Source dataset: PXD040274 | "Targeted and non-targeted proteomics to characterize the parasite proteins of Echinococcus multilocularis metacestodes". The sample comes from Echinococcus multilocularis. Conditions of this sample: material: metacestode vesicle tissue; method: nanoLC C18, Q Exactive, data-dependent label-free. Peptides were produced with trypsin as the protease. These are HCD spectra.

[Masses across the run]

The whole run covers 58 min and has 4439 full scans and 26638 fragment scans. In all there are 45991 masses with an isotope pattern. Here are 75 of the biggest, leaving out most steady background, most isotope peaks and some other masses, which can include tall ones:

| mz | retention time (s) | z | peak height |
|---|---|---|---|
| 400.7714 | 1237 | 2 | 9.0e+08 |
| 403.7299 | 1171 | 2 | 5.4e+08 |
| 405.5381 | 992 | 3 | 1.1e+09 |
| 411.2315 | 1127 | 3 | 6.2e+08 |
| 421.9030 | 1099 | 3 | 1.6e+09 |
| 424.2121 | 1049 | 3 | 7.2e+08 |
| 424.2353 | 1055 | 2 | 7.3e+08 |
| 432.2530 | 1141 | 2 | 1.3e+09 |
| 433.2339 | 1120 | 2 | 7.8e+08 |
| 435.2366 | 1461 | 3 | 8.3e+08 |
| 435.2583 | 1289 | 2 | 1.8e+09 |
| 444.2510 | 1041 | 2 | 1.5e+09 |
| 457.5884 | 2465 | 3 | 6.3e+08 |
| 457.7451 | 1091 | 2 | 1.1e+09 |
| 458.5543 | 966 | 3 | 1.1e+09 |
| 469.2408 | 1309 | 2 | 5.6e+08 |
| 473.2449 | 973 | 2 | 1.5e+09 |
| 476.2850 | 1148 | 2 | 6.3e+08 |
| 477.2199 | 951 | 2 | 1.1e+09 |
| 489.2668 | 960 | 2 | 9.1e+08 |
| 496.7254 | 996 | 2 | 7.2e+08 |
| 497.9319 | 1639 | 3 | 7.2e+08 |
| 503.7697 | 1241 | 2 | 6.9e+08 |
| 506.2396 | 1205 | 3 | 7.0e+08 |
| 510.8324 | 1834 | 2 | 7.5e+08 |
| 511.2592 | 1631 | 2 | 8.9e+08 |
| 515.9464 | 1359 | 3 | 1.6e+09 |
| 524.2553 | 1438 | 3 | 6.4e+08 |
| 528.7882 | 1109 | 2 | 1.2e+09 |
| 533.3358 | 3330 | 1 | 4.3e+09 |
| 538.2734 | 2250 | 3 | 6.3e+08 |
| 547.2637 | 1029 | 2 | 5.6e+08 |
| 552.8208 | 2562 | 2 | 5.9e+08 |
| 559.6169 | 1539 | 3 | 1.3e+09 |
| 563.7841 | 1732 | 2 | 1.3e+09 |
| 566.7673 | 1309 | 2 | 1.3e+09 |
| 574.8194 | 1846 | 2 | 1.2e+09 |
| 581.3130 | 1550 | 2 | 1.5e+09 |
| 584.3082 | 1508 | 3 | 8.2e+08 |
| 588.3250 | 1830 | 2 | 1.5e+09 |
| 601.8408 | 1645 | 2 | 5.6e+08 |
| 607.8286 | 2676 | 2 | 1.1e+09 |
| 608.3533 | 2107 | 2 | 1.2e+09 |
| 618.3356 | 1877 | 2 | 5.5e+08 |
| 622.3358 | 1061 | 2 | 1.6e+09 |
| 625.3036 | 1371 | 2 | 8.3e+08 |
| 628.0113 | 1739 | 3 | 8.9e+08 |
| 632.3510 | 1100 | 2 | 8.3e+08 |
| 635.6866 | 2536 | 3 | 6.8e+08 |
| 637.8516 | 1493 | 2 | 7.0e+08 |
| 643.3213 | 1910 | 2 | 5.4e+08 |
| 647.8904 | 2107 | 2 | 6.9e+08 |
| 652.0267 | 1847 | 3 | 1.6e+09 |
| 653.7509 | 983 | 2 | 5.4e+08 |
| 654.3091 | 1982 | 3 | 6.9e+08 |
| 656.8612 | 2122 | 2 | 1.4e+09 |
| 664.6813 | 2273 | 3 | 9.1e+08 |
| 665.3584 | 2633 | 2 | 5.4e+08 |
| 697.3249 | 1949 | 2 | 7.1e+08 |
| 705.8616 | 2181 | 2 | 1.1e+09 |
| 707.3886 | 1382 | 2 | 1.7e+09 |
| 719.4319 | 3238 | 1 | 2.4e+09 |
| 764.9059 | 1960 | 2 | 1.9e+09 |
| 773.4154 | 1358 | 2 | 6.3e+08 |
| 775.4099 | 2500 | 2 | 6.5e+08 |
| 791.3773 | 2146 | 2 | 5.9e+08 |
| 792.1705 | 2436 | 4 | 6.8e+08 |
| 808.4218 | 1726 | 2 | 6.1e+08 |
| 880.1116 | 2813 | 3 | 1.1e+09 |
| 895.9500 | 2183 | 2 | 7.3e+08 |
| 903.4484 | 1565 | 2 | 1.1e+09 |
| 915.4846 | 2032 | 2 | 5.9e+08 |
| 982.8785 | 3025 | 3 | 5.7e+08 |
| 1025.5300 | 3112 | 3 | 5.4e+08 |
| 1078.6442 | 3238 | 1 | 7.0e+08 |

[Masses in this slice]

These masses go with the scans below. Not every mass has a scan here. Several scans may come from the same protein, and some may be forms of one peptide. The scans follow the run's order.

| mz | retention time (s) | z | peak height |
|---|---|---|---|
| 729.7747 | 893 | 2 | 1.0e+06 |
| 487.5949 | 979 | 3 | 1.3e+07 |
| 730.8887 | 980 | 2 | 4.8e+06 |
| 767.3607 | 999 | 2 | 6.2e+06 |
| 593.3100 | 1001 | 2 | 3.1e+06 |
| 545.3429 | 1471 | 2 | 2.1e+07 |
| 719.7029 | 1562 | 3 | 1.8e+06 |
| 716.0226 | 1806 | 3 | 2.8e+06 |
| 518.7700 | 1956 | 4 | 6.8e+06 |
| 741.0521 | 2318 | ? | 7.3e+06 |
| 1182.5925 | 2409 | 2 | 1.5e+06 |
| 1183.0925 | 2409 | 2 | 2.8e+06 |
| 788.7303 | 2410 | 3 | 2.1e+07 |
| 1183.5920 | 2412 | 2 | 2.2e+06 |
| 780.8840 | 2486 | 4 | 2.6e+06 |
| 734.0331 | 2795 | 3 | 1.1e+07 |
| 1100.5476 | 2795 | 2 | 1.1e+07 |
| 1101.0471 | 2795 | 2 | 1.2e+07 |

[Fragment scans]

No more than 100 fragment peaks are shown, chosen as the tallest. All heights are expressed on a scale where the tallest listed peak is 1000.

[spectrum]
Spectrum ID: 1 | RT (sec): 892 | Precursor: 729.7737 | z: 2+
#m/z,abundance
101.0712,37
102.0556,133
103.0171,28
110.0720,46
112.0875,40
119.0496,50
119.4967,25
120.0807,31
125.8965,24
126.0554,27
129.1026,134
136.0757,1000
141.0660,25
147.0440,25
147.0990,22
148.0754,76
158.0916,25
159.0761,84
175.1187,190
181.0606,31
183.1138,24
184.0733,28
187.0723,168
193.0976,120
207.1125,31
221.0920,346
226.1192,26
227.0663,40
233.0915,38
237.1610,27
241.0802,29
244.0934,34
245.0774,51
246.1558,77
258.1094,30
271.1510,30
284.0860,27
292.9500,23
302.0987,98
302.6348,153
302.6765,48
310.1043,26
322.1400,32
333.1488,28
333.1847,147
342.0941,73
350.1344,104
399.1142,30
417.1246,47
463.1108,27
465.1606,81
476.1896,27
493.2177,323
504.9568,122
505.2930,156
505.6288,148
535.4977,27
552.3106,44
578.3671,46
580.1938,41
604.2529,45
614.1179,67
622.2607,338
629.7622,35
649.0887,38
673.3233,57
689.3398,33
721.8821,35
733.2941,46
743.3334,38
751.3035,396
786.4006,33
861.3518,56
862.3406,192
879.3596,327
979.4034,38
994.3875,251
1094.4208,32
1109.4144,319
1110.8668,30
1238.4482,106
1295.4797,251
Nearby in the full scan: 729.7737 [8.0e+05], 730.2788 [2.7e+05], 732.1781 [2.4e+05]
Best match: YGEDDQEEC(+57.02)SAR 0.99
Protein: Lysine specific demethylase 5B (EmuJ_000516400, A0A068Y6Q8)
Fragment annotation: 175.12 -> y1; 246.16 -> y2; 333.18 -> y3; 493.22 -> y4; 622.26 -> y5; 751.30 -> y6; 879.36 -> y7; 994.39 -> y8; 1109.41 -> y9; 1238.45 -> y10; 1295.48 -> y11; 221.09 -> b2; 350.13 -> b3; 465.16 -> b4; 158.09 -> y1-NH3; 476.19 -> y4-NH3; 604.25 -> y5-H2O; 733.29 -> y6-H2O; 861.35 -> y7-H2O; 862.34 -> y7-NH3; 193.10 -> a2; 322.14 -> a3; 141.07 -> int. SA-H2O; 159.08 -> int. SA; 187.07 -> int. GE; 227.07 -> int. ED-H2O; 244.09 -> int. DQ; 245.08 -> int. ED; 258.11 -> int. QE; 284.09 -> int. GED-H2O; 302.10 -> int. GED; 417.12 -> int. GEDD; 101.07 -> imm. Q; 102.06 -> imm. E; 112.09 -> imm. R-NH3; 136.08 -> imm. Y

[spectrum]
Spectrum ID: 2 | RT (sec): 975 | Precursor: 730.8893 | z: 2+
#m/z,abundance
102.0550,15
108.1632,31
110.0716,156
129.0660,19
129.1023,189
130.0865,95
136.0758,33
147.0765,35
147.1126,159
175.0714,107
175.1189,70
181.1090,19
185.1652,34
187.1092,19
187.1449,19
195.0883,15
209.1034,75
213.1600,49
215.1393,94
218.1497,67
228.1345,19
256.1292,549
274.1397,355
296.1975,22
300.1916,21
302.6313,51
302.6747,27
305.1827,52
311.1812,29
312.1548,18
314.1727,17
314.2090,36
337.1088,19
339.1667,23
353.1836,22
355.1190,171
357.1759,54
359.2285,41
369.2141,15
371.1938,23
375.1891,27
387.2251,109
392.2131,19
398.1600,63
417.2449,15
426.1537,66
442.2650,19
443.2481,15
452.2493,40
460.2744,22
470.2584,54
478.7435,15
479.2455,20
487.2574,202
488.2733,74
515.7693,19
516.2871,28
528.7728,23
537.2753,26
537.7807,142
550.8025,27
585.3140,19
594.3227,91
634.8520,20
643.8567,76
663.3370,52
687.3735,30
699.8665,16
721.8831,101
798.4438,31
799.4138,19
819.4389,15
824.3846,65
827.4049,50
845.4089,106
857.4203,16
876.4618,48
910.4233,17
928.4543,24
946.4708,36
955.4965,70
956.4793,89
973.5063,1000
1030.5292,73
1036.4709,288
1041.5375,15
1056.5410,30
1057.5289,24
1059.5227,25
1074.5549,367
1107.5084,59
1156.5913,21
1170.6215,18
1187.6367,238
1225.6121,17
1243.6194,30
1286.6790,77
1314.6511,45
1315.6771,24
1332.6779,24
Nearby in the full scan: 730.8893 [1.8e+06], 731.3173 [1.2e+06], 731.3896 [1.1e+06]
Best match: SSVLTPGRPSSSSAK 0.99
Protein: Chromobox protein 1 (EmuJ_000830000, A0A068YEQ2)
Fragment annotation: 147.11 -> y1; 218.15 -> y2; 305.18 -> y3; 392.21 -> y4; 479.25 -> y5; 663.34 -> y7; 819.44 -> y8; 876.46 -> y9; 973.51 -> y10; 487.26 -> y10(2+); 1074.55 -> y11; 537.78 -> y11(2+); 1187.64 -> y12; 594.32 -> y12(2+); 643.86 -> y13(2+); 687.37 -> y14(2+); 175.07 -> b2; 274.14 -> b3; 387.23 -> b4; 488.27 -> b5; 798.44 -> b8; 1156.59 -> b12; 1243.62 -> b13; 129.10 -> y1-H2O; 130.09 -> y1-NH3; 375.19 -> y4-NH3; 955.50 -> y10-H2O; 956.48 -> y10-NH3; 478.74 -> y10-NH3(2+); 1056.54 -> y11-H2O; 1057.53 -> y11-NH3; 528.77 -> y11-H2O(2+); 1170.62 -> y12-NH3; 634.85 -> y13-H2O(2+); 256.13 -> b3-H2O; 369.21 -> b4-H2O; 470.26 -> b5-H2O; 1225.61 -> b13-H2O; 147.08 -> a2; 359.23 -> a4; 460.27 -> a5; 721.88 -> precursor-H2O(2+); 185.17 -> int. VL-CO; 187.11 -> int. SV; 187.14 -> int. LT-CO; 213.16 -> int. VL; 215.14 -> int. LT; 296.20 -> int. VLT-H2O; 300.19 -> int. SVL; 311.18 -> int. PGR; 314.21 -> int. VLT

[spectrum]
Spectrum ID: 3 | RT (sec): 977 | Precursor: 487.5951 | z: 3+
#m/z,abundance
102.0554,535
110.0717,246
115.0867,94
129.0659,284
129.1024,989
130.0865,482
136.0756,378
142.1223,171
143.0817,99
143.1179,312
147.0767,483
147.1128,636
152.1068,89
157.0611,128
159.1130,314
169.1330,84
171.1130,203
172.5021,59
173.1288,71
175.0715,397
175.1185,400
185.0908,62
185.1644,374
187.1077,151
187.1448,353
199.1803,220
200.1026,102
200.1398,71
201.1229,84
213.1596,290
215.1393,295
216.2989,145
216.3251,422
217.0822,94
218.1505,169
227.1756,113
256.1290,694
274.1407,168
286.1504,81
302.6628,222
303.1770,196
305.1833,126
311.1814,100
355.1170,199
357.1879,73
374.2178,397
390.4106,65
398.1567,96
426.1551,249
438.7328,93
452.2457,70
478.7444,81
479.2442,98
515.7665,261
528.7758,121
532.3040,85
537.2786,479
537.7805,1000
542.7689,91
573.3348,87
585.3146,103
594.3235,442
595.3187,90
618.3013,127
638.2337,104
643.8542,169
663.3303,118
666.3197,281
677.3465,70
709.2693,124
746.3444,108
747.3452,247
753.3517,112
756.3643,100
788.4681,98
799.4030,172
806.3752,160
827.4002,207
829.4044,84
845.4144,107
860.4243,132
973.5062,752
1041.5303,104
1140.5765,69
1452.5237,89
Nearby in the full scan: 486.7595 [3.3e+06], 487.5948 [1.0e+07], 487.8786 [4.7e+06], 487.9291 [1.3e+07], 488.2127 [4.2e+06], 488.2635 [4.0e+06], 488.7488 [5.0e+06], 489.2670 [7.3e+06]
Same neutral mass as scan 2, in a different charge state and at about the same time. Recurring here: that scan's y2, y3, y5, y7, y10, y11(2+), y12(2+) and y13(2+).
Best match: SSVLTPGRPSSSSAK 0.99
Protein: Chromobox protein 1 (EmuJ_000830000, A0A068YEQ2)
Fragment annotation: 147.11 -> y1; 218.15 -> y2; 305.18 -> y3; 479.24 -> y5; 663.33 -> y7; 438.73 -> y9(2+); 973.51 -> y10; 537.78 -> y11(2+); 594.32 -> y12(2+); 643.85 -> y13(2+); 175.07 -> b2; 274.14 -> b3; 585.31 -> b6; 129.10 -> y1-H2O; 130.09 -> y1-NH3; 200.14 -> y2-H2O; 201.12 -> y2-NH3; 478.74 -> y10-NH3(2+); 528.78 -> y11-H2O(2+); 157.06 -> b2-H2O; 256.13 -> b3-H2O; 147.08 -> a2; 311.18 -> int. PGR

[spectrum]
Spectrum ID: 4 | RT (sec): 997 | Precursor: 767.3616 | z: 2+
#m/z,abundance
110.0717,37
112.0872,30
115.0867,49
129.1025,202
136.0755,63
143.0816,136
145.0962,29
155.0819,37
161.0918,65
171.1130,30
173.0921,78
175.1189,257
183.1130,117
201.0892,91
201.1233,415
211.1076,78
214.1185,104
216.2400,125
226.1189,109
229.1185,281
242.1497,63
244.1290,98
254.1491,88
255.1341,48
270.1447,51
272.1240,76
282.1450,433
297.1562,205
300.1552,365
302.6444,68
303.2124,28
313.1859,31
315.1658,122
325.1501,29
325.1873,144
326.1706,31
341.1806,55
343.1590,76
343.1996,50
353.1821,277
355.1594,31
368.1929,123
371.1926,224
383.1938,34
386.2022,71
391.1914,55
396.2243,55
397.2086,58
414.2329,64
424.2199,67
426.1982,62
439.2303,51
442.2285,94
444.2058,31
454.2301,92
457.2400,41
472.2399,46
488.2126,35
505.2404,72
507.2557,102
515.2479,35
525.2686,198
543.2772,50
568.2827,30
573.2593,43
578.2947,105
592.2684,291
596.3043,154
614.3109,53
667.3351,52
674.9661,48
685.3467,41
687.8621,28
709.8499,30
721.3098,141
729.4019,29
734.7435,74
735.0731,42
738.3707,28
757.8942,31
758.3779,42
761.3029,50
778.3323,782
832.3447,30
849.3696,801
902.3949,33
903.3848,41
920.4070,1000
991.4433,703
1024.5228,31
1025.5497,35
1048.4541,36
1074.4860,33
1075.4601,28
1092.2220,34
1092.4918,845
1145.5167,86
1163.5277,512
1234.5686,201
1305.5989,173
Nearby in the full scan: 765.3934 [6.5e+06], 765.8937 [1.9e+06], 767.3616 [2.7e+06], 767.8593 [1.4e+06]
Best match: EVAAATAAAGESNSER 0.99
Protein: Lysine specific demethylase 5B (EmuJ_000516400, A0A068Y6Q8)
Fragment annotation: 175.12 -> y1; 391.19 -> y3; 505.24 -> y4; 592.27 -> y5; 721.31 -> y6; 778.33 -> y7; 849.37 -> y8; 920.41 -> y9; 991.44 -> y10; 1092.49 -> y11; 1163.53 -> y12; 1234.57 -> y13; 1305.60 -> y14; 229.12 -> b2; 300.16 -> b3; 371.19 -> b4; 442.23 -> b5; 543.28 -> b6; 614.31 -> b7; 685.35 -> b8; 488.21 -> y4-NH3; 761.30 -> y7-NH3; 832.34 -> y8-NH3; 902.39 -> y9-H2O; 903.38 -> y9-NH3; 1074.49 -> y11-H2O; 1075.46 -> y11-NH3; 1145.52 -> y12-H2O; 573.26 -> y12-H2O(2+); 211.11 -> b2-H2O; 282.15 -> b3-H2O; 353.18 -> b4-H2O; 424.22 -> b5-H2O; 525.27 -> b6-H2O; 596.30 -> b7-H2O; 667.34 -> b8-H2O; 738.37 -> b9-H2O; 201.12 -> a2; 343.20 -> a4; 414.23 -> a5; 115.09 -> int. AA-CO; 143.08 -> int. AA; 145.10 -> int. AT-CO; 155.08 -> int. AT-H2O; 171.11 -> int. VA; 173.09 -> int. AT; 214.12 -> int. AAA; 226.12 -> int. AAT-H2O; 242.15 -> int. VAA; 244.13 -> int. AAT; 313.19 -> int. VAAA; 315.17 -> int. AAAT; 112.09 -> imm. R-NH3

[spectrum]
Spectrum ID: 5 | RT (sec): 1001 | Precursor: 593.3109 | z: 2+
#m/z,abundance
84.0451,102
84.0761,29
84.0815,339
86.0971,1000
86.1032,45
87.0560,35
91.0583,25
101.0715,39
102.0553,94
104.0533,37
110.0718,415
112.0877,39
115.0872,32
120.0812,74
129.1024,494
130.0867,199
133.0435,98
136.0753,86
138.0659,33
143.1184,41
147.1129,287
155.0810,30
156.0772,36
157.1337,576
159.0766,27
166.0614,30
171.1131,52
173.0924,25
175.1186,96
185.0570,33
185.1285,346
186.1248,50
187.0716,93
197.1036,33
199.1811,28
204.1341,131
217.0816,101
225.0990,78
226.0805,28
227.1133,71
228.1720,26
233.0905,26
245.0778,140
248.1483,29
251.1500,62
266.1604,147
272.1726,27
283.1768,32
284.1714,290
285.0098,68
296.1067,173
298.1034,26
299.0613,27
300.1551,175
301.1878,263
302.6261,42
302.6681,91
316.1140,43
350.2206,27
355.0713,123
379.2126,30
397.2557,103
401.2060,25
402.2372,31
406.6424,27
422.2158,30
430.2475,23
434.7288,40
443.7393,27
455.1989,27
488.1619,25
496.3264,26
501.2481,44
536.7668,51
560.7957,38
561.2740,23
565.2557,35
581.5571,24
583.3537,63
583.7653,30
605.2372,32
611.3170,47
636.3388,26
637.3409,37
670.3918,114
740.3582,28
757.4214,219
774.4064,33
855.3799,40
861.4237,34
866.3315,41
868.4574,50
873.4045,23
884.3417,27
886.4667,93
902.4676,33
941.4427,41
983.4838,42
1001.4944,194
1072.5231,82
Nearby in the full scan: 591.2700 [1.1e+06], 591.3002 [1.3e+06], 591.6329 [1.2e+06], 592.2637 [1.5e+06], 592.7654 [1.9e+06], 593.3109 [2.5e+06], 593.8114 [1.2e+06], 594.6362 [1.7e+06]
Best match: LADESSSVIHK 0.99
Protein: Chromobox protein 1 (EmuJ_000830000, A0A068YEQ2)
Fragment annotation: 147.11 -> y1; 284.17 -> y2; 397.26 -> y3; 496.33 -> y4; 583.35 -> y5; 670.39 -> y6; 757.42 -> y7; 379.21 -> y7(2+); 886.47 -> y8; 443.74 -> y8(2+); 1001.49 -> y9; 501.25 -> y9(2+); 1072.52 -> y10; 536.77 -> y10(2+); 185.13 -> b2; 300.16 -> b3; 129.10 -> y1-H2O; 130.09 -> y1-NH3; 266.16 -> y2-H2O; 283.18 -> y5-H2O(2+); 868.46 -> y8-H2O; 434.73 -> y8-H2O(2+); 983.48 -> y9-H2O; 157.13 -> a2; 159.08 -> int. AD-CO; 187.07 -> int. AD; 217.08 -> int. ES; 245.08 -> int. DE; 251.15 -> int. IH; 298.10 -> int. ADE-H2O; 316.11 -> int. ADE; 350.22 -> int. VIH; 84.05 -> imm. E-H2O; 84.08 -> imm. K-NH3; 86.10 -> imm. L/I; 102.06 -> imm. E; 110.07 -> imm. H

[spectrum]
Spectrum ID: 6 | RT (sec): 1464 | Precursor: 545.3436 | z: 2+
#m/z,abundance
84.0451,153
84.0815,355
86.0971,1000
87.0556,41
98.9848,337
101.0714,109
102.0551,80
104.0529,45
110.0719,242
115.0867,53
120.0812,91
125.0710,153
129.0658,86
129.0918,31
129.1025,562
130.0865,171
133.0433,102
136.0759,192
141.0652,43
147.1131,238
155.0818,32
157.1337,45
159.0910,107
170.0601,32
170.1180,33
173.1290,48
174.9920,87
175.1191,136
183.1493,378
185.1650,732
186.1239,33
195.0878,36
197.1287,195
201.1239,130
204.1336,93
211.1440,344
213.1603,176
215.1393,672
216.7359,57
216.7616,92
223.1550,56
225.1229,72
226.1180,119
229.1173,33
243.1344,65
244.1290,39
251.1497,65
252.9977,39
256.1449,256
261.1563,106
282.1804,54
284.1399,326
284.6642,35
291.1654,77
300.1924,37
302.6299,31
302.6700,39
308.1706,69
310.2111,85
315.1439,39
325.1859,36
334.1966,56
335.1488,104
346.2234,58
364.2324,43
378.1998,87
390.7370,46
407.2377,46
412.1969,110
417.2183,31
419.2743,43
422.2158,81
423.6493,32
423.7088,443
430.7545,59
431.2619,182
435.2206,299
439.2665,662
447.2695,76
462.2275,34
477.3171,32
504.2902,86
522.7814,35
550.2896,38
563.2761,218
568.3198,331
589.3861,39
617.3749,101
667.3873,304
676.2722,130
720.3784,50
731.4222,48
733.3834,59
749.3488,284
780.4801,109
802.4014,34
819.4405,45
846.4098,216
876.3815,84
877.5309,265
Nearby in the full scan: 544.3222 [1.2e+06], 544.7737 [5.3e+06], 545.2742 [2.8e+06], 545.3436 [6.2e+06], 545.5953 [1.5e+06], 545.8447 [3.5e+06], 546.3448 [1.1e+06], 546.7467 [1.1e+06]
Best match: LVPLVHGINK 0.99
Protein: Elongation factor 1 delta (EmuJ_000517100, A0A068Y6R4)
Fragment annotation: 147.11 -> y1; 261.16 -> y2; 431.26 -> y4; 568.32 -> y5; 284.66 -> y5(2+); 667.39 -> y6; 334.20 -> y6(2+); 780.48 -> y7; 390.74 -> y7(2+); 877.53 -> y8; 439.27 -> y8(2+); 213.16 -> b2; 310.21 -> b3; 129.10 -> y1-H2O; 130.09 -> y1-NH3; 244.13 -> y2-NH3; 430.75 -> y8-NH3(2+); 185.17 -> a2; 308.17 -> int. HGI; 407.24 -> int. LVHG; 422.22 -> int. HGIN; 447.27 -> int. PLVH; 504.29 -> int. PLVHG; 617.37 -> int. PLVHGI; 84.08 -> imm. K-NH3; 86.10 -> imm. L/I; 87.06 -> imm. N; 110.07 -> imm. H
Likely also present: ELPWQGSSGK [z=2] - 204.13 -> y2; 243.13 -> b2; 291.17 -> y3; 378.20 -> y4; 435.22 -> y5; 563.28 -> y6; 846.41 -> y8

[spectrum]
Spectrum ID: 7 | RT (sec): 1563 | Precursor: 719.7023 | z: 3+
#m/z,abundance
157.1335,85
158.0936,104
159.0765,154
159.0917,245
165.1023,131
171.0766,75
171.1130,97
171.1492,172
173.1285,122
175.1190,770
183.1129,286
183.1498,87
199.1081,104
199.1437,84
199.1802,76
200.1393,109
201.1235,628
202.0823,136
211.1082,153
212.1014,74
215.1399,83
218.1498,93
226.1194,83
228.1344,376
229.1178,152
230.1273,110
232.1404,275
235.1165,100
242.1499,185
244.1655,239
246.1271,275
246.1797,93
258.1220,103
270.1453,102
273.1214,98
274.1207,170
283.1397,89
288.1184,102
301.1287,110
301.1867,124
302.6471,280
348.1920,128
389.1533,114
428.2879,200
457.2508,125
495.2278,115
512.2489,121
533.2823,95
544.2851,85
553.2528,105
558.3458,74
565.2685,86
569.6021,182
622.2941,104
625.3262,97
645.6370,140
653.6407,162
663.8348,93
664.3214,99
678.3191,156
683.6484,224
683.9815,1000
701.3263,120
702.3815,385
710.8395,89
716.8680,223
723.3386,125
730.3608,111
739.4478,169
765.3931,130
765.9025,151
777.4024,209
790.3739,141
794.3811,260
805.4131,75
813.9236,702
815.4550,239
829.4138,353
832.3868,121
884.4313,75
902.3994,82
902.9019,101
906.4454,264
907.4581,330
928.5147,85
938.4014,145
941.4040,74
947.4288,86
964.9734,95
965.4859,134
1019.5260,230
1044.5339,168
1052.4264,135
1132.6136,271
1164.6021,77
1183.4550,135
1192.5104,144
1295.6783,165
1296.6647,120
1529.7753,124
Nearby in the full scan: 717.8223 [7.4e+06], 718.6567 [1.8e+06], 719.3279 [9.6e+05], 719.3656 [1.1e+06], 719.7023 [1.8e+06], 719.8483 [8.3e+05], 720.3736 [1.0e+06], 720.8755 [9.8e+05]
Best match: LNSTNPPHYLIESC(+57.02)INKR selected as M+1 0.98
Protein: Lysine specific demethylase 5B (EmuJ_000516400, A0A068Y6Q8)
Fragment annotation: 175.12 -> y1; 777.40 -> y6; 906.45 -> y7; 1019.53 -> y8; 1132.61 -> y9; 1295.68 -> y10; 716.87 -> y11(2+); 1529.78 -> y12; 765.39 -> y12(2+); 813.92 -> y13(2+); 964.97 -> y16(2+); 228.13 -> b2; 158.09 -> y1-NH3; 805.41 -> y13-NH3(2+); 211.11 -> b2-NH3; 512.25 -> b5-H2O; 200.14 -> a2

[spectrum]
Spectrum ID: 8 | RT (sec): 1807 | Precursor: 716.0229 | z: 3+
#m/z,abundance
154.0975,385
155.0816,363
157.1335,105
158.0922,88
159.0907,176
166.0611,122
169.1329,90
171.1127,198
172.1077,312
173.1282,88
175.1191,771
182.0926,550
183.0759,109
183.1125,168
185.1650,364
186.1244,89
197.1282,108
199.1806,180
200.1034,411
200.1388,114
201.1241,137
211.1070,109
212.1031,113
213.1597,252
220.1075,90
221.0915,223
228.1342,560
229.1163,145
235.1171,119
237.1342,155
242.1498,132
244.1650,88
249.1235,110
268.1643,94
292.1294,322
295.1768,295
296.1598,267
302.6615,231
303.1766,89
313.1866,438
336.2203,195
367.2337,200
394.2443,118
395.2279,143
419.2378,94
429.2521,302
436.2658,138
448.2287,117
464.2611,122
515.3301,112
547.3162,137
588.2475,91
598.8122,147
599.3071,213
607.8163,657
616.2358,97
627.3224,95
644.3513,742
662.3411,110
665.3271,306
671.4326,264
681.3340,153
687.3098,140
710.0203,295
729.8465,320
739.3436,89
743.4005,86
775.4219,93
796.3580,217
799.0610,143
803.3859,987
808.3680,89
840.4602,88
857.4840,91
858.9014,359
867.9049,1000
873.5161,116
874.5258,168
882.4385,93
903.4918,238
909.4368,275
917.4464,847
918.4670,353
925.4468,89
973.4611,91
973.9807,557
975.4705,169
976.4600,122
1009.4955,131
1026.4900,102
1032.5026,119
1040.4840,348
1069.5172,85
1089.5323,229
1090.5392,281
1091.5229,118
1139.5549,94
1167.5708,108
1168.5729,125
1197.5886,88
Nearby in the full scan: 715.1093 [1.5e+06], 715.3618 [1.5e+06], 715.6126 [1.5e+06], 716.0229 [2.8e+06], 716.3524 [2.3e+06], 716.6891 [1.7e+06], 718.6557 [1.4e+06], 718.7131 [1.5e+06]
Best match: QALVEFEDQNDADRVIQR 0.99
Protein: Heterolocus tagous nuclear ribonucleoprotein l (EmuJ_001057100, A0A068YHR4)
Fragment annotation: 175.12 -> y1; 303.18 -> y2; 515.33 -> y4; 671.43 -> y5; 336.22 -> y5(2+); 857.48 -> y7; 429.25 -> y7(2+); 607.82 -> y10(2+); 665.33 -> y11(2+); 729.85 -> y12(2+); 803.39 -> y13(2+); 867.90 -> y14(2+); 917.45 -> y15(2+); 973.98 -> y16(2+); 1009.50 -> y17(2+); 200.10 -> b2; 313.19 -> b3; 158.09 -> y1-NH3; 840.46 -> y7-NH3; 1197.59 -> y10-NH3; 598.81 -> y10-H2O(2+); 599.31 -> y10-NH3(2+); 858.90 -> y14-H2O(2+); 182.09 -> b2-H2O; 183.08 -> b2-NH3; 295.18 -> b3-H2O; 296.16 -> b3-NH3; 394.24 -> b4-H2O; 395.23 -> b4-NH3; 172.11 -> a2; 710.02 -> precursor-H2O(3+); 185.17 -> int. LV-CO; 201.12 -> int. VE-CO; 211.11 -> int. VE-H2O; 213.16 -> int. LV; 229.12 -> int. VE; 242.15 -> int. IQ

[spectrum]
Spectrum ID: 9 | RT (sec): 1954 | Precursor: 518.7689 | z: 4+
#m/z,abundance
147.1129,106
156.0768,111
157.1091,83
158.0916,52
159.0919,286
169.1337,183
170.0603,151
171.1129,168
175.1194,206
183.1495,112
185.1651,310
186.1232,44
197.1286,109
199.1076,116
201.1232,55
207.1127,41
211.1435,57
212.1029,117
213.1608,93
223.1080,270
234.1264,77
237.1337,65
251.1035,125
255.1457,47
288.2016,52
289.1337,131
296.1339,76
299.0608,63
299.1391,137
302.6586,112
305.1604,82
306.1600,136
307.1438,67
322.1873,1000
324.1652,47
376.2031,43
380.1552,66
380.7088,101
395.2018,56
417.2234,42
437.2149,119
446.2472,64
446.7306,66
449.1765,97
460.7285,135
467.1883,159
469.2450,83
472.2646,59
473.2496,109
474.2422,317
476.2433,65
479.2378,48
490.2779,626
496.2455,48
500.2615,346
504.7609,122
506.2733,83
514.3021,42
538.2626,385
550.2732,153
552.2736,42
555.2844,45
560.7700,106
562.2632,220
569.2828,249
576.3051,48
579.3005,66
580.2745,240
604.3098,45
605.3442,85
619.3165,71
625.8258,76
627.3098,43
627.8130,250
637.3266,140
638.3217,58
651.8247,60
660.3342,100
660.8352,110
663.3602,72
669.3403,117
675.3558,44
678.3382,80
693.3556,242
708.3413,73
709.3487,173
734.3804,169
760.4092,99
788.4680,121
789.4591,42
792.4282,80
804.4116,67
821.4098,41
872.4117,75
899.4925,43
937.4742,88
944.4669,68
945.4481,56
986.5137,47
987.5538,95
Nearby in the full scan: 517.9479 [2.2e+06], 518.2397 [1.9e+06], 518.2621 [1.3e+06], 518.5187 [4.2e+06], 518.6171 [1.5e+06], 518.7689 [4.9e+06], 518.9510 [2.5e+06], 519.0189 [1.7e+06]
Best match: WFGGRPVHAELSPVTDFR selected as M+1 0.99
Protein: Splicing factor u2af 35 kDa subunit (A0A068Y356)
Fragment annotation: 175.12 -> y1; 322.19 -> y2; 437.21 -> y3; 538.26 -> y4; 637.33 -> y5; 734.38 -> y6; 821.41 -> y7; 604.31 -> b5; 302.66 -> b5(2+); 937.47 -> b8; 469.25 -> b8(2+); 504.76 -> b9(2+); 569.28 -> b10(2+); 625.83 -> b11(2+); 669.34 -> b12(2+); 157.11 -> y1-H2O; 158.09 -> y1-NH3; 305.16 -> y2-NH3; 619.32 -> y5-H2O; 627.31 -> y11-H2O(2+); 627.81 -> y11-NH3(2+); 460.73 -> b8-NH3(2+); 496.25 -> b9-NH3(2+); 560.77 -> b10-NH3(2+); 660.33 -> b12-H2O(2+); 660.84 -> b12-NH3(2+); 709.35 -> b13-NH3(2+); 306.16 -> a2; 576.31 -> a5; 159.09 -> imm. W

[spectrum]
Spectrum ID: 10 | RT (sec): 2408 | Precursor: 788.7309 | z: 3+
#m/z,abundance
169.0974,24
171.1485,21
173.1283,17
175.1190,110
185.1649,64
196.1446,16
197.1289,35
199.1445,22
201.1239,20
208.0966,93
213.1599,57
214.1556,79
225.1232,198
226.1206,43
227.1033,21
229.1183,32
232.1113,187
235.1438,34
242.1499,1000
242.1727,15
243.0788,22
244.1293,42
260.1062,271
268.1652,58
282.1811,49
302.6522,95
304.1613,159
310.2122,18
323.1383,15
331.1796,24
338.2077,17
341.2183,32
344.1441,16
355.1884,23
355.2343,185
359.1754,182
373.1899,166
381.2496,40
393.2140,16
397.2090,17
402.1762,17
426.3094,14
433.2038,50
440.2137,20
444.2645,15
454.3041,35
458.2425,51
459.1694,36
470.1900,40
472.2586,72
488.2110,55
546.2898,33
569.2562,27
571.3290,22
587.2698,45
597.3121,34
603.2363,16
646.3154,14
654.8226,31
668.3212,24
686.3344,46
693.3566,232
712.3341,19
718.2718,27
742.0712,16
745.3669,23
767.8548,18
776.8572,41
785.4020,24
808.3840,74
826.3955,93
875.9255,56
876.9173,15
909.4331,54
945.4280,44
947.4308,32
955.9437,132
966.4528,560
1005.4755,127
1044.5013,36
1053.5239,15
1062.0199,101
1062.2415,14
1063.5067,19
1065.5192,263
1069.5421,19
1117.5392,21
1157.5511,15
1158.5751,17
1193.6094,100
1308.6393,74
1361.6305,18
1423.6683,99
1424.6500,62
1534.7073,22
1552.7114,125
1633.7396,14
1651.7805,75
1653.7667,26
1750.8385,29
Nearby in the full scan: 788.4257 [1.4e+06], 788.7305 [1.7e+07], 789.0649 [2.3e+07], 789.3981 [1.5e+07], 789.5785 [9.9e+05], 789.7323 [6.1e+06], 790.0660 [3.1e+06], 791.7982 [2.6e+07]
Best match: LQIVC(+57.02)VVEDDKVGTDFLEER 0.99
Protein: Elongation factor 1 delta (EmuJ_000517100, A0A068Y6R4)
Fragment annotation: 175.12 -> y1; 304.16 -> y2; 433.20 -> y3; 546.29 -> y4; 693.36 -> y5; 808.38 -> y6; 909.43 -> y7; 966.45 -> y8; 1065.52 -> y9; 1193.61 -> y10; 597.31 -> y10(2+); 1308.64 -> y11; 654.82 -> y11(2+); 1423.67 -> y12; 712.33 -> y12(2+); 1552.71 -> y13; 776.86 -> y13(2+); 1651.78 -> y14; 826.40 -> y14(2+); 1750.84 -> y15; 875.93 -> y15(2+); 955.94 -> y16(2+); 1005.48 -> y17(2+); 1062.02 -> y18(2+); 242.15 -> b2; 355.23 -> b3; 454.30 -> b4; 646.32 -> y11-NH3(2+); 1534.71 -> y13-H2O; 767.85 -> y13-H2O(2+); 947.43 -> y16-NH3(2+); 1117.54 -> y19-NH3(2+); 225.12 -> b2-NH3; 338.21 -> b3-NH3; 214.16 -> a2; 426.31 -> a4; 171.15 -> int. VV-CO; 185.16 -> int. IV-CO; 199.14 -> int. VV; 201.12 -> int. VE-CO; 213.16 -> int. IV; 229.12 -> int. VE; 232.11 -> int. VC(+57.02)-CO; 244.13 -> int. DK; 260.11 -> int. VC(+57.02); 341.22 -> int. QIV; 344.14 -> int. VED; 359.18 -> int. VC(+57.02)V; 373.19 -> int. IVC(+57.02); 458.24 -> int. VC(+57.02)VV; 459.17 -> int. VEDD; 472.26 -> int. IVC(+57.02)V

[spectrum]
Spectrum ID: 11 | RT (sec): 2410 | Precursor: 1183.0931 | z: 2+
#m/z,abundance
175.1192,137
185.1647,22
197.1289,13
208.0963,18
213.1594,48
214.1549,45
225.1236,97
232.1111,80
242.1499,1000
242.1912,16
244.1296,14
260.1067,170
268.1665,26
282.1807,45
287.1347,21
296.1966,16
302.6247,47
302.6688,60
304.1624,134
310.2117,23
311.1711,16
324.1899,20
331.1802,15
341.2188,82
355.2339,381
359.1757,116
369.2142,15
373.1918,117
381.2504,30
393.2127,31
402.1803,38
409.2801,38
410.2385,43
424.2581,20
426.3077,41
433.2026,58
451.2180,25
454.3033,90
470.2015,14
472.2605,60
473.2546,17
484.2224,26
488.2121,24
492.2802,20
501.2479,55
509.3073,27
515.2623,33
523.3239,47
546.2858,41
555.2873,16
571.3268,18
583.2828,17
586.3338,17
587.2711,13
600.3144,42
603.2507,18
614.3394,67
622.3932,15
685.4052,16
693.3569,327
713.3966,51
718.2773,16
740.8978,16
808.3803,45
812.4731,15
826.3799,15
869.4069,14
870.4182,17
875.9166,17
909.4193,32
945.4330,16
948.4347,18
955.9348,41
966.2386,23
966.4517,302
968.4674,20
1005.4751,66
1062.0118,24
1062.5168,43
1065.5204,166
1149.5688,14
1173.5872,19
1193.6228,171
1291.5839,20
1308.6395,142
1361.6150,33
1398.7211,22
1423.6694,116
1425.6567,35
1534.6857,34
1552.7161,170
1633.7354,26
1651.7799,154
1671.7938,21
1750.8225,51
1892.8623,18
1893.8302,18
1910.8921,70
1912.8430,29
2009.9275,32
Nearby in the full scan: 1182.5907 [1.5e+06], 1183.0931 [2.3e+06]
Best match: LQIVC(+57.02)VVEDDKVGTDFLEER selected as M+1 0.99
Protein: Elongation factor 1 delta (EmuJ_000517100, A0A068Y6R4)
Fragment annotation: 175.12 -> y1; 304.16 -> y2; 433.20 -> y3; 546.29 -> y4; 693.36 -> y5; 808.38 -> y6; 909.42 -> y7; 966.45 -> y8; 1065.52 -> y9; 1193.62 -> y10; 1308.64 -> y11; 1423.67 -> y12; 1552.72 -> y13; 1651.78 -> y14; 826.38 -> y14(2+); 1750.82 -> y15; 875.92 -> y15(2+); 1910.89 -> y16; 955.93 -> y16(2+); 2009.93 -> y17; 1005.48 -> y17(2+); 1062.01 -> y18(2+); 242.15 -> b2; 355.23 -> b3; 454.30 -> b4; 614.34 -> b5; 713.40 -> b6; 812.47 -> b7; 1398.72 -> b12; 1671.79 -> b15; 287.13 -> y2-NH3; 948.43 -> y8-H2O; 1534.69 -> y13-H2O; 1892.86 -> y16-H2O; 1893.83 -> y16-NH3; 225.12 -> b2-NH3; 214.15 -> a2; 426.31 -> a4; 586.33 -> a5; 685.41 -> a6; 1173.59 -> precursor-H2O(2+); 185.16 -> int. IV-CO; 213.16 -> int. IV; 232.11 -> int. VC(+57.02)-CO; 244.13 -> int. DK; 260.11 -> int. VC(+57.02); 341.22 -> int. QIV; 359.18 -> int. VC(+57.02)V; 373.19 -> int. IVC(+57.02); 472.26 -> int. IVC(+57.02)V; 501.25 -> int. QIVC(+57.02); 1062.52 -> y18(2+) iso1

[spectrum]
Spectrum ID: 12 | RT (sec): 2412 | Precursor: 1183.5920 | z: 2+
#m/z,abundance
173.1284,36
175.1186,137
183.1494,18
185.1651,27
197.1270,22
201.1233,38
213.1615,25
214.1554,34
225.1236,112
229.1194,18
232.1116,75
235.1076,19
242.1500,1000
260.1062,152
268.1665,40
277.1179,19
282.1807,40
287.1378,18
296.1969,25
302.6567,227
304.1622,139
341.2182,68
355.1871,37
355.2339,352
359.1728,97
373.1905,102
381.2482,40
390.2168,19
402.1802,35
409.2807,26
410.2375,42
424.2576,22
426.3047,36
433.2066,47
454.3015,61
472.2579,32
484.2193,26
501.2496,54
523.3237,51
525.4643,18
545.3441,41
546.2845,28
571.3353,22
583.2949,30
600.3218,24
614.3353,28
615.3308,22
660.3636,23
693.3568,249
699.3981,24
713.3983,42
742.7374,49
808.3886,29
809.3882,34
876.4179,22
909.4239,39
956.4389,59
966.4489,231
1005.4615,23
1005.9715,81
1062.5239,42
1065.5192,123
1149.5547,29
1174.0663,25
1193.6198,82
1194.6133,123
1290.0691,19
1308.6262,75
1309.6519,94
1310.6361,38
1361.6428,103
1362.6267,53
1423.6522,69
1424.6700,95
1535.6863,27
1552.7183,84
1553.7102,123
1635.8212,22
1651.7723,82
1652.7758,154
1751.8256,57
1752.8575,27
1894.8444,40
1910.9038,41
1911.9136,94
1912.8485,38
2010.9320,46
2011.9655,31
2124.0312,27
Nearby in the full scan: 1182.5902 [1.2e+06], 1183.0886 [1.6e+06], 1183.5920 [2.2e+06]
Best match: LQIVC(+57.02)VVEDDKVGTDFLEER selected as M+2 0.99
Protein: Elongation factor 1 delta (EmuJ_000517100, A0A068Y6R4)
Fragment annotation: 175.12 -> y1; 304.16 -> y2; 433.21 -> y3; 546.28 -> y4; 693.36 -> y5; 808.39 -> y6; 909.42 -> y7; 966.45 -> y8; 1065.52 -> y9; 1193.62 -> y10; 1308.63 -> y11; 1423.65 -> y12; 1552.72 -> y13; 1651.77 -> y14; 1910.90 -> y16; 1005.46 -> y17(2+); 242.15 -> b2; 355.23 -> b3; 454.30 -> b4; 614.34 -> b5; 713.40 -> b6; 287.14 -> y2-NH3; 1535.69 -> y13-NH3; 225.12 -> b2-NH3; 214.16 -> a2; 426.30 -> a4; 1174.07 -> precursor-NH3(2+); 185.17 -> int. IV-CO; 201.12 -> int. VE-CO; 213.16 -> int. IV; 229.12 -> int. VE; 232.11 -> int. VC(+57.02)-CO; 260.11 -> int. VC(+57.02); 341.22 -> int. QIV; 359.17 -> int. VC(+57.02)V; 373.19 -> int. IVC(+57.02); 472.26 -> int. IVC(+57.02)V; 501.25 -> int. QIVC(+57.02); 809.39 -> y6 iso1; 1005.97 -> y17(2+) iso1; 1194.61 -> y10 iso1; 1553.71 -> y13 iso1; 1652.78 -> y14 iso1; 1911.91 -> y16 iso1

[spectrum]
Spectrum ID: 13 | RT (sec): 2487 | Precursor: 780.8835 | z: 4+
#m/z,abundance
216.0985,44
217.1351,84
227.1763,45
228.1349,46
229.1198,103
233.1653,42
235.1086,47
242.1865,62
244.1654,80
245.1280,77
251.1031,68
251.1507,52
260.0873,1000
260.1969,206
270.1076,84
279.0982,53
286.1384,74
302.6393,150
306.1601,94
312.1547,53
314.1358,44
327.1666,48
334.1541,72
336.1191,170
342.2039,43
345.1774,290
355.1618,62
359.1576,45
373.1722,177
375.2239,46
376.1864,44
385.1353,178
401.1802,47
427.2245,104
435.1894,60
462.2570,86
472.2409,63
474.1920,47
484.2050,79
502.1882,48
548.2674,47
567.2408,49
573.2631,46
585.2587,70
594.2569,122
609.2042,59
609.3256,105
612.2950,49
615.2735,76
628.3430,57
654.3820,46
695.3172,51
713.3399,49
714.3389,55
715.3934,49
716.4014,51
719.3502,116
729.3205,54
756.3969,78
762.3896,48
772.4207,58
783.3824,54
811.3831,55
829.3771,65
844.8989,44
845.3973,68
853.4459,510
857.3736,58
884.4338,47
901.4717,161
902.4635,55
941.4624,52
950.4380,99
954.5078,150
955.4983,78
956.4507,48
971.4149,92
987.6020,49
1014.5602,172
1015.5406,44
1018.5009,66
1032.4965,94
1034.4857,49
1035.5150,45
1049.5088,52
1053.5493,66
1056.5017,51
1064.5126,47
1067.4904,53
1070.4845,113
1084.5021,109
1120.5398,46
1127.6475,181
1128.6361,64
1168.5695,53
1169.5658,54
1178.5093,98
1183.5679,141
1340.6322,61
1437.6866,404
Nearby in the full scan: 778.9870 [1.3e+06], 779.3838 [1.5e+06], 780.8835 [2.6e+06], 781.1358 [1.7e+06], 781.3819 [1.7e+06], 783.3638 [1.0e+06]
Best match: SGDIVC(+57.02)FGHLNGANLKPGDDVTPFFSDLK 0.99
Protein: Lysine specific demethylase 5B (EmuJ_000516400, A0A068Y6Q8)
Fragment annotation: 260.20 -> y2; 375.22 -> y3; 462.26 -> y4; 609.33 -> y5; 756.40 -> y6; 853.45 -> y7; 427.22 -> y7(2+); 1053.55 -> y9; 1340.63 -> y12; 1437.69 -> y13; 719.35 -> y13(2+); 762.39 -> y21(3+); 260.09 -> b3; 373.17 -> b4; 472.24 -> b5; 1034.49 -> b20(2+); 242.19 -> y2-H2O; 355.16 -> b4-H2O; 345.18 -> a4; 270.11 -> int. PGD; 286.14 -> int. GDI; 385.14 -> int. PGDD; 484.21 -> int. PGDDV; 502.19 -> int. C(+57.02)FGH; 594.26 -> int. PFFSD

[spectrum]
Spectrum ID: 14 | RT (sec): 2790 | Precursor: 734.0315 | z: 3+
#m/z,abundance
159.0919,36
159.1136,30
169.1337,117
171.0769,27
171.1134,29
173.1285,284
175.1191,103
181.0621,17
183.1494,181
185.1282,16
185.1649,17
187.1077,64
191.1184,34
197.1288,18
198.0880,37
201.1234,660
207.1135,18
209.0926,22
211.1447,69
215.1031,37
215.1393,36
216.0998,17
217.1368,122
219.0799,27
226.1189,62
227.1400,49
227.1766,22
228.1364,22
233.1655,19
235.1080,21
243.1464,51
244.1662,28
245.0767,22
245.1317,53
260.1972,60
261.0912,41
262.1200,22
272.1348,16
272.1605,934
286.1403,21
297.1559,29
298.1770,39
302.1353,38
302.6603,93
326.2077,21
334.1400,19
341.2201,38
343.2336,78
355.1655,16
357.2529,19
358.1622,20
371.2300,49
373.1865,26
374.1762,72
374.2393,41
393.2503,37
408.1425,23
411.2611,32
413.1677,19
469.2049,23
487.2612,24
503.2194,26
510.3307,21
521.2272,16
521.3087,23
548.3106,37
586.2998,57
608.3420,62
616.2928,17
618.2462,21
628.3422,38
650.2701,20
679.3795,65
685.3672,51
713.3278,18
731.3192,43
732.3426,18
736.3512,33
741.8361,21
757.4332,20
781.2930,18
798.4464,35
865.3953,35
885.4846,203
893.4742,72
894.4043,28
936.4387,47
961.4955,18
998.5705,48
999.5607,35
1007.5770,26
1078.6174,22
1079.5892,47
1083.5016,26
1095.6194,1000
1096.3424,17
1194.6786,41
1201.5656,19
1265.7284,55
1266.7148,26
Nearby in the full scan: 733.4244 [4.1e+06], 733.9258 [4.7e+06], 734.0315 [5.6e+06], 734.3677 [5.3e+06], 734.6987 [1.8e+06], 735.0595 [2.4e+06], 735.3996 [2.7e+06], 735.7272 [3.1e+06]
Best match: IMELEDYVQSVDVASFNKL 0.90
Protein: Elongation factor 1 delta (EmuJ_000517100, A0A068Y6R4)
Fragment annotation: 260.20 -> y2; 374.24 -> y3; 521.31 -> y4; 608.34 -> y5; 679.38 -> y6; 893.47 -> y8; 1079.59 -> y10; 245.13 -> b2; 374.18 -> b3; 487.26 -> b4; 616.29 -> b5; 731.32 -> b6; 894.40 -> b7; 713.33 -> b6-H2O; 217.14 -> a2

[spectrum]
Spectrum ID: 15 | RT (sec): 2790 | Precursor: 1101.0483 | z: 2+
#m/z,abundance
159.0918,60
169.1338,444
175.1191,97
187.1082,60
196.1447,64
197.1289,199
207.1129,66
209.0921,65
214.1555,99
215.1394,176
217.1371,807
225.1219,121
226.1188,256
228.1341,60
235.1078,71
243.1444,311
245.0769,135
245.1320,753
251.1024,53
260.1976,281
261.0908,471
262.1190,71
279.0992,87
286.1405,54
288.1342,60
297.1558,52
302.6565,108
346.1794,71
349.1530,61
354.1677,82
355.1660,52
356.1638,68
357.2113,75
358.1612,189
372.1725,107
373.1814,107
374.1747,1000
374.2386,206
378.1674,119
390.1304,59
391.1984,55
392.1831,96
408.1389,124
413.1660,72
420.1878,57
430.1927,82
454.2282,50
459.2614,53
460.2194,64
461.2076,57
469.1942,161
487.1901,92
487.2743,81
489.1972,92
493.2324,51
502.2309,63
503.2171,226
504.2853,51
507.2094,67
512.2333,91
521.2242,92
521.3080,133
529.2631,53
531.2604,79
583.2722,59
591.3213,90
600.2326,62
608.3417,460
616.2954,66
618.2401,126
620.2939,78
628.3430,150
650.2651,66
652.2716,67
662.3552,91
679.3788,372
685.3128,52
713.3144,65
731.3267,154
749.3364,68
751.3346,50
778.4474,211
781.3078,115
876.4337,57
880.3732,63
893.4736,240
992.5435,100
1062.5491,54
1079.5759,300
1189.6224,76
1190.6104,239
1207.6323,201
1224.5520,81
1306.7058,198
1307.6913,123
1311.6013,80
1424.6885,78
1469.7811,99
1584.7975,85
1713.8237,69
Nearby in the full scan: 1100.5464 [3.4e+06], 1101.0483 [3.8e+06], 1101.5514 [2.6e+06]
Best match: IMELEDYVQSVDVASFNKL selected as M+1 0.99
Protein: Elongation factor 1 delta (EmuJ_000517100, A0A068Y6R4)
Fragment annotation: 260.20 -> y2; 374.24 -> y3; 521.31 -> y4; 608.34 -> y5; 679.38 -> y6; 778.45 -> y7; 893.47 -> y8; 992.54 -> y9; 1079.58 -> y10; 1207.63 -> y11; 1306.71 -> y12; 1584.80 -> y14; 1713.82 -> y15; 245.13 -> b2; 374.17 -> b3; 731.33 -> b6; 357.21 -> y3-NH3; 504.29 -> y4-NH3; 662.36 -> y6-NH3; 1062.55 -> y10-NH3; 1189.62 -> y11-H2O; 1190.61 -> y11-NH3; 356.16 -> b3-H2O; 713.31 -> b6-H2O; 217.14 -> a2; 346.18 -> a3; 187.11 -> int. SV; 207.11 -> int. SF-CO; 228.13 -> int. VQ; 235.11 -> int. SF; 243.14 -> int. NK; 245.08 -> int. ED; 251.10 -> int. DY-CO; 261.09 -> int. ME; 262.12 -> int. FN; 279.10 -> int. DY; 286.14 -> int. DVA; 349.15 -> int. SFN; 358.16 -> int. LED; 378.17 -> int. DYV; 390.13 -> int. EDY-H2O; 391.20 -> int. YVQ; 408.14 -> int. EDY; 420.19 -> int. ASFN; 430.19 -> int. QSVD; 503.22 -> int. MELE; 507.21 -> int. EDYV; 521.22 -> int. LEDY

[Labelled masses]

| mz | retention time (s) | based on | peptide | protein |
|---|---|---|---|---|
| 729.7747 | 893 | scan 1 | YGEDDQEEC(+57.02)SAR | Lysine specific demethylase 5B (A0A068Y6Q8) |
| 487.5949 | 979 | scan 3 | SSVLTPGRPSSSSAK | Chromobox protein 1 (A0A068YEQ2) |
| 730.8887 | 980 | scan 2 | SSVLTPGRPSSSSAK | Chromobox protein 1 (A0A068YEQ2) |
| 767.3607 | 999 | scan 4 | EVAAATAAAGESNSER | Lysine specific demethylase 5B (A0A068Y6Q8) |
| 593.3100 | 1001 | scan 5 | LADESSSVIHK | Chromobox protein 1 (A0A068YEQ2) |
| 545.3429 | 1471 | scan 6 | LVPLVHGINK | Elongation factor 1 delta (A0A068Y6R4) |
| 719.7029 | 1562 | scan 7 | LNSTNPPHYLIESC(+57.02)INKR selected as M+1 | Lysine specific demethylase 5B (A0A068Y6Q8) |
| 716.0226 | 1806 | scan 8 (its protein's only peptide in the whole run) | QALVEFEDQNDADRVIQR | Heterolocus tagous nuclear ribonucleoprotein l (A0A068YHR4) (rests on one peptide) |
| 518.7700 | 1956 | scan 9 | WFGGRPVHAELSPVTDFR selected as M+1 | Splicing factor u2af 35 kDa subunit (A0A068Y356) |
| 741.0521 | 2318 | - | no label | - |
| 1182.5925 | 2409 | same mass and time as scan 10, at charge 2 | LQIVC(+57.02)VVEDDKVGTDFLEER | Elongation factor 1 delta (A0A068Y6R4) |
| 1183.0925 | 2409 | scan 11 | LQIVC(+57.02)VVEDDKVGTDFLEER selected as M+1 | Elongation factor 1 delta (A0A068Y6R4) |
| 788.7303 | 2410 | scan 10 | LQIVC(+57.02)VVEDDKVGTDFLEER | Elongation factor 1 delta (A0A068Y6R4) |
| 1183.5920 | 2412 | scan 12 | LQIVC(+57.02)VVEDDKVGTDFLEER selected as M+2 | Elongation factor 1 delta (A0A068Y6R4) |
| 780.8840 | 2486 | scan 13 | SGDIVC(+57.02)FGHLNGANLKPGDDVTPFFSDLK | Lysine specific demethylase 5B (A0A068Y6Q8) |
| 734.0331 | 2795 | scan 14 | IMELEDYVQSVDVASFNKL | Elongation factor 1 delta (A0A068Y6R4) |
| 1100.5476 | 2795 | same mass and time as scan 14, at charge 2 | IMELEDYVQSVDVASFNKL | Elongation factor 1 delta (A0A068Y6R4) |
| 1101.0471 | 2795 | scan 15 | IMELEDYVQSVDVASFNKL selected as M+1 | Elongation factor 1 delta (A0A068Y6R4) |

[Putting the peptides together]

- Scans 1, 4, 7 and 13: 4 peptides of Lysine specific demethylase 5B (EmuJ_000516400, A0A068Y6Q8). These scans cover residues 49-66, 108-136, 146-161 and 296-307 of its 355 residues.
- Scans 2, 3 and 5: 2 peptides of Chromobox protein 1 (EmuJ_000830000, A0A068YEQ2). These scans cover residues 75-89 and 124-134 of its 343 residues.
- Scans 6, 10, 11, 12, 14 and 15: 3 peptides of Elongation factor 1 delta (EmuJ_000517100, A0A068Y6R4). These scans cover residues 202-250 of its 250 residues.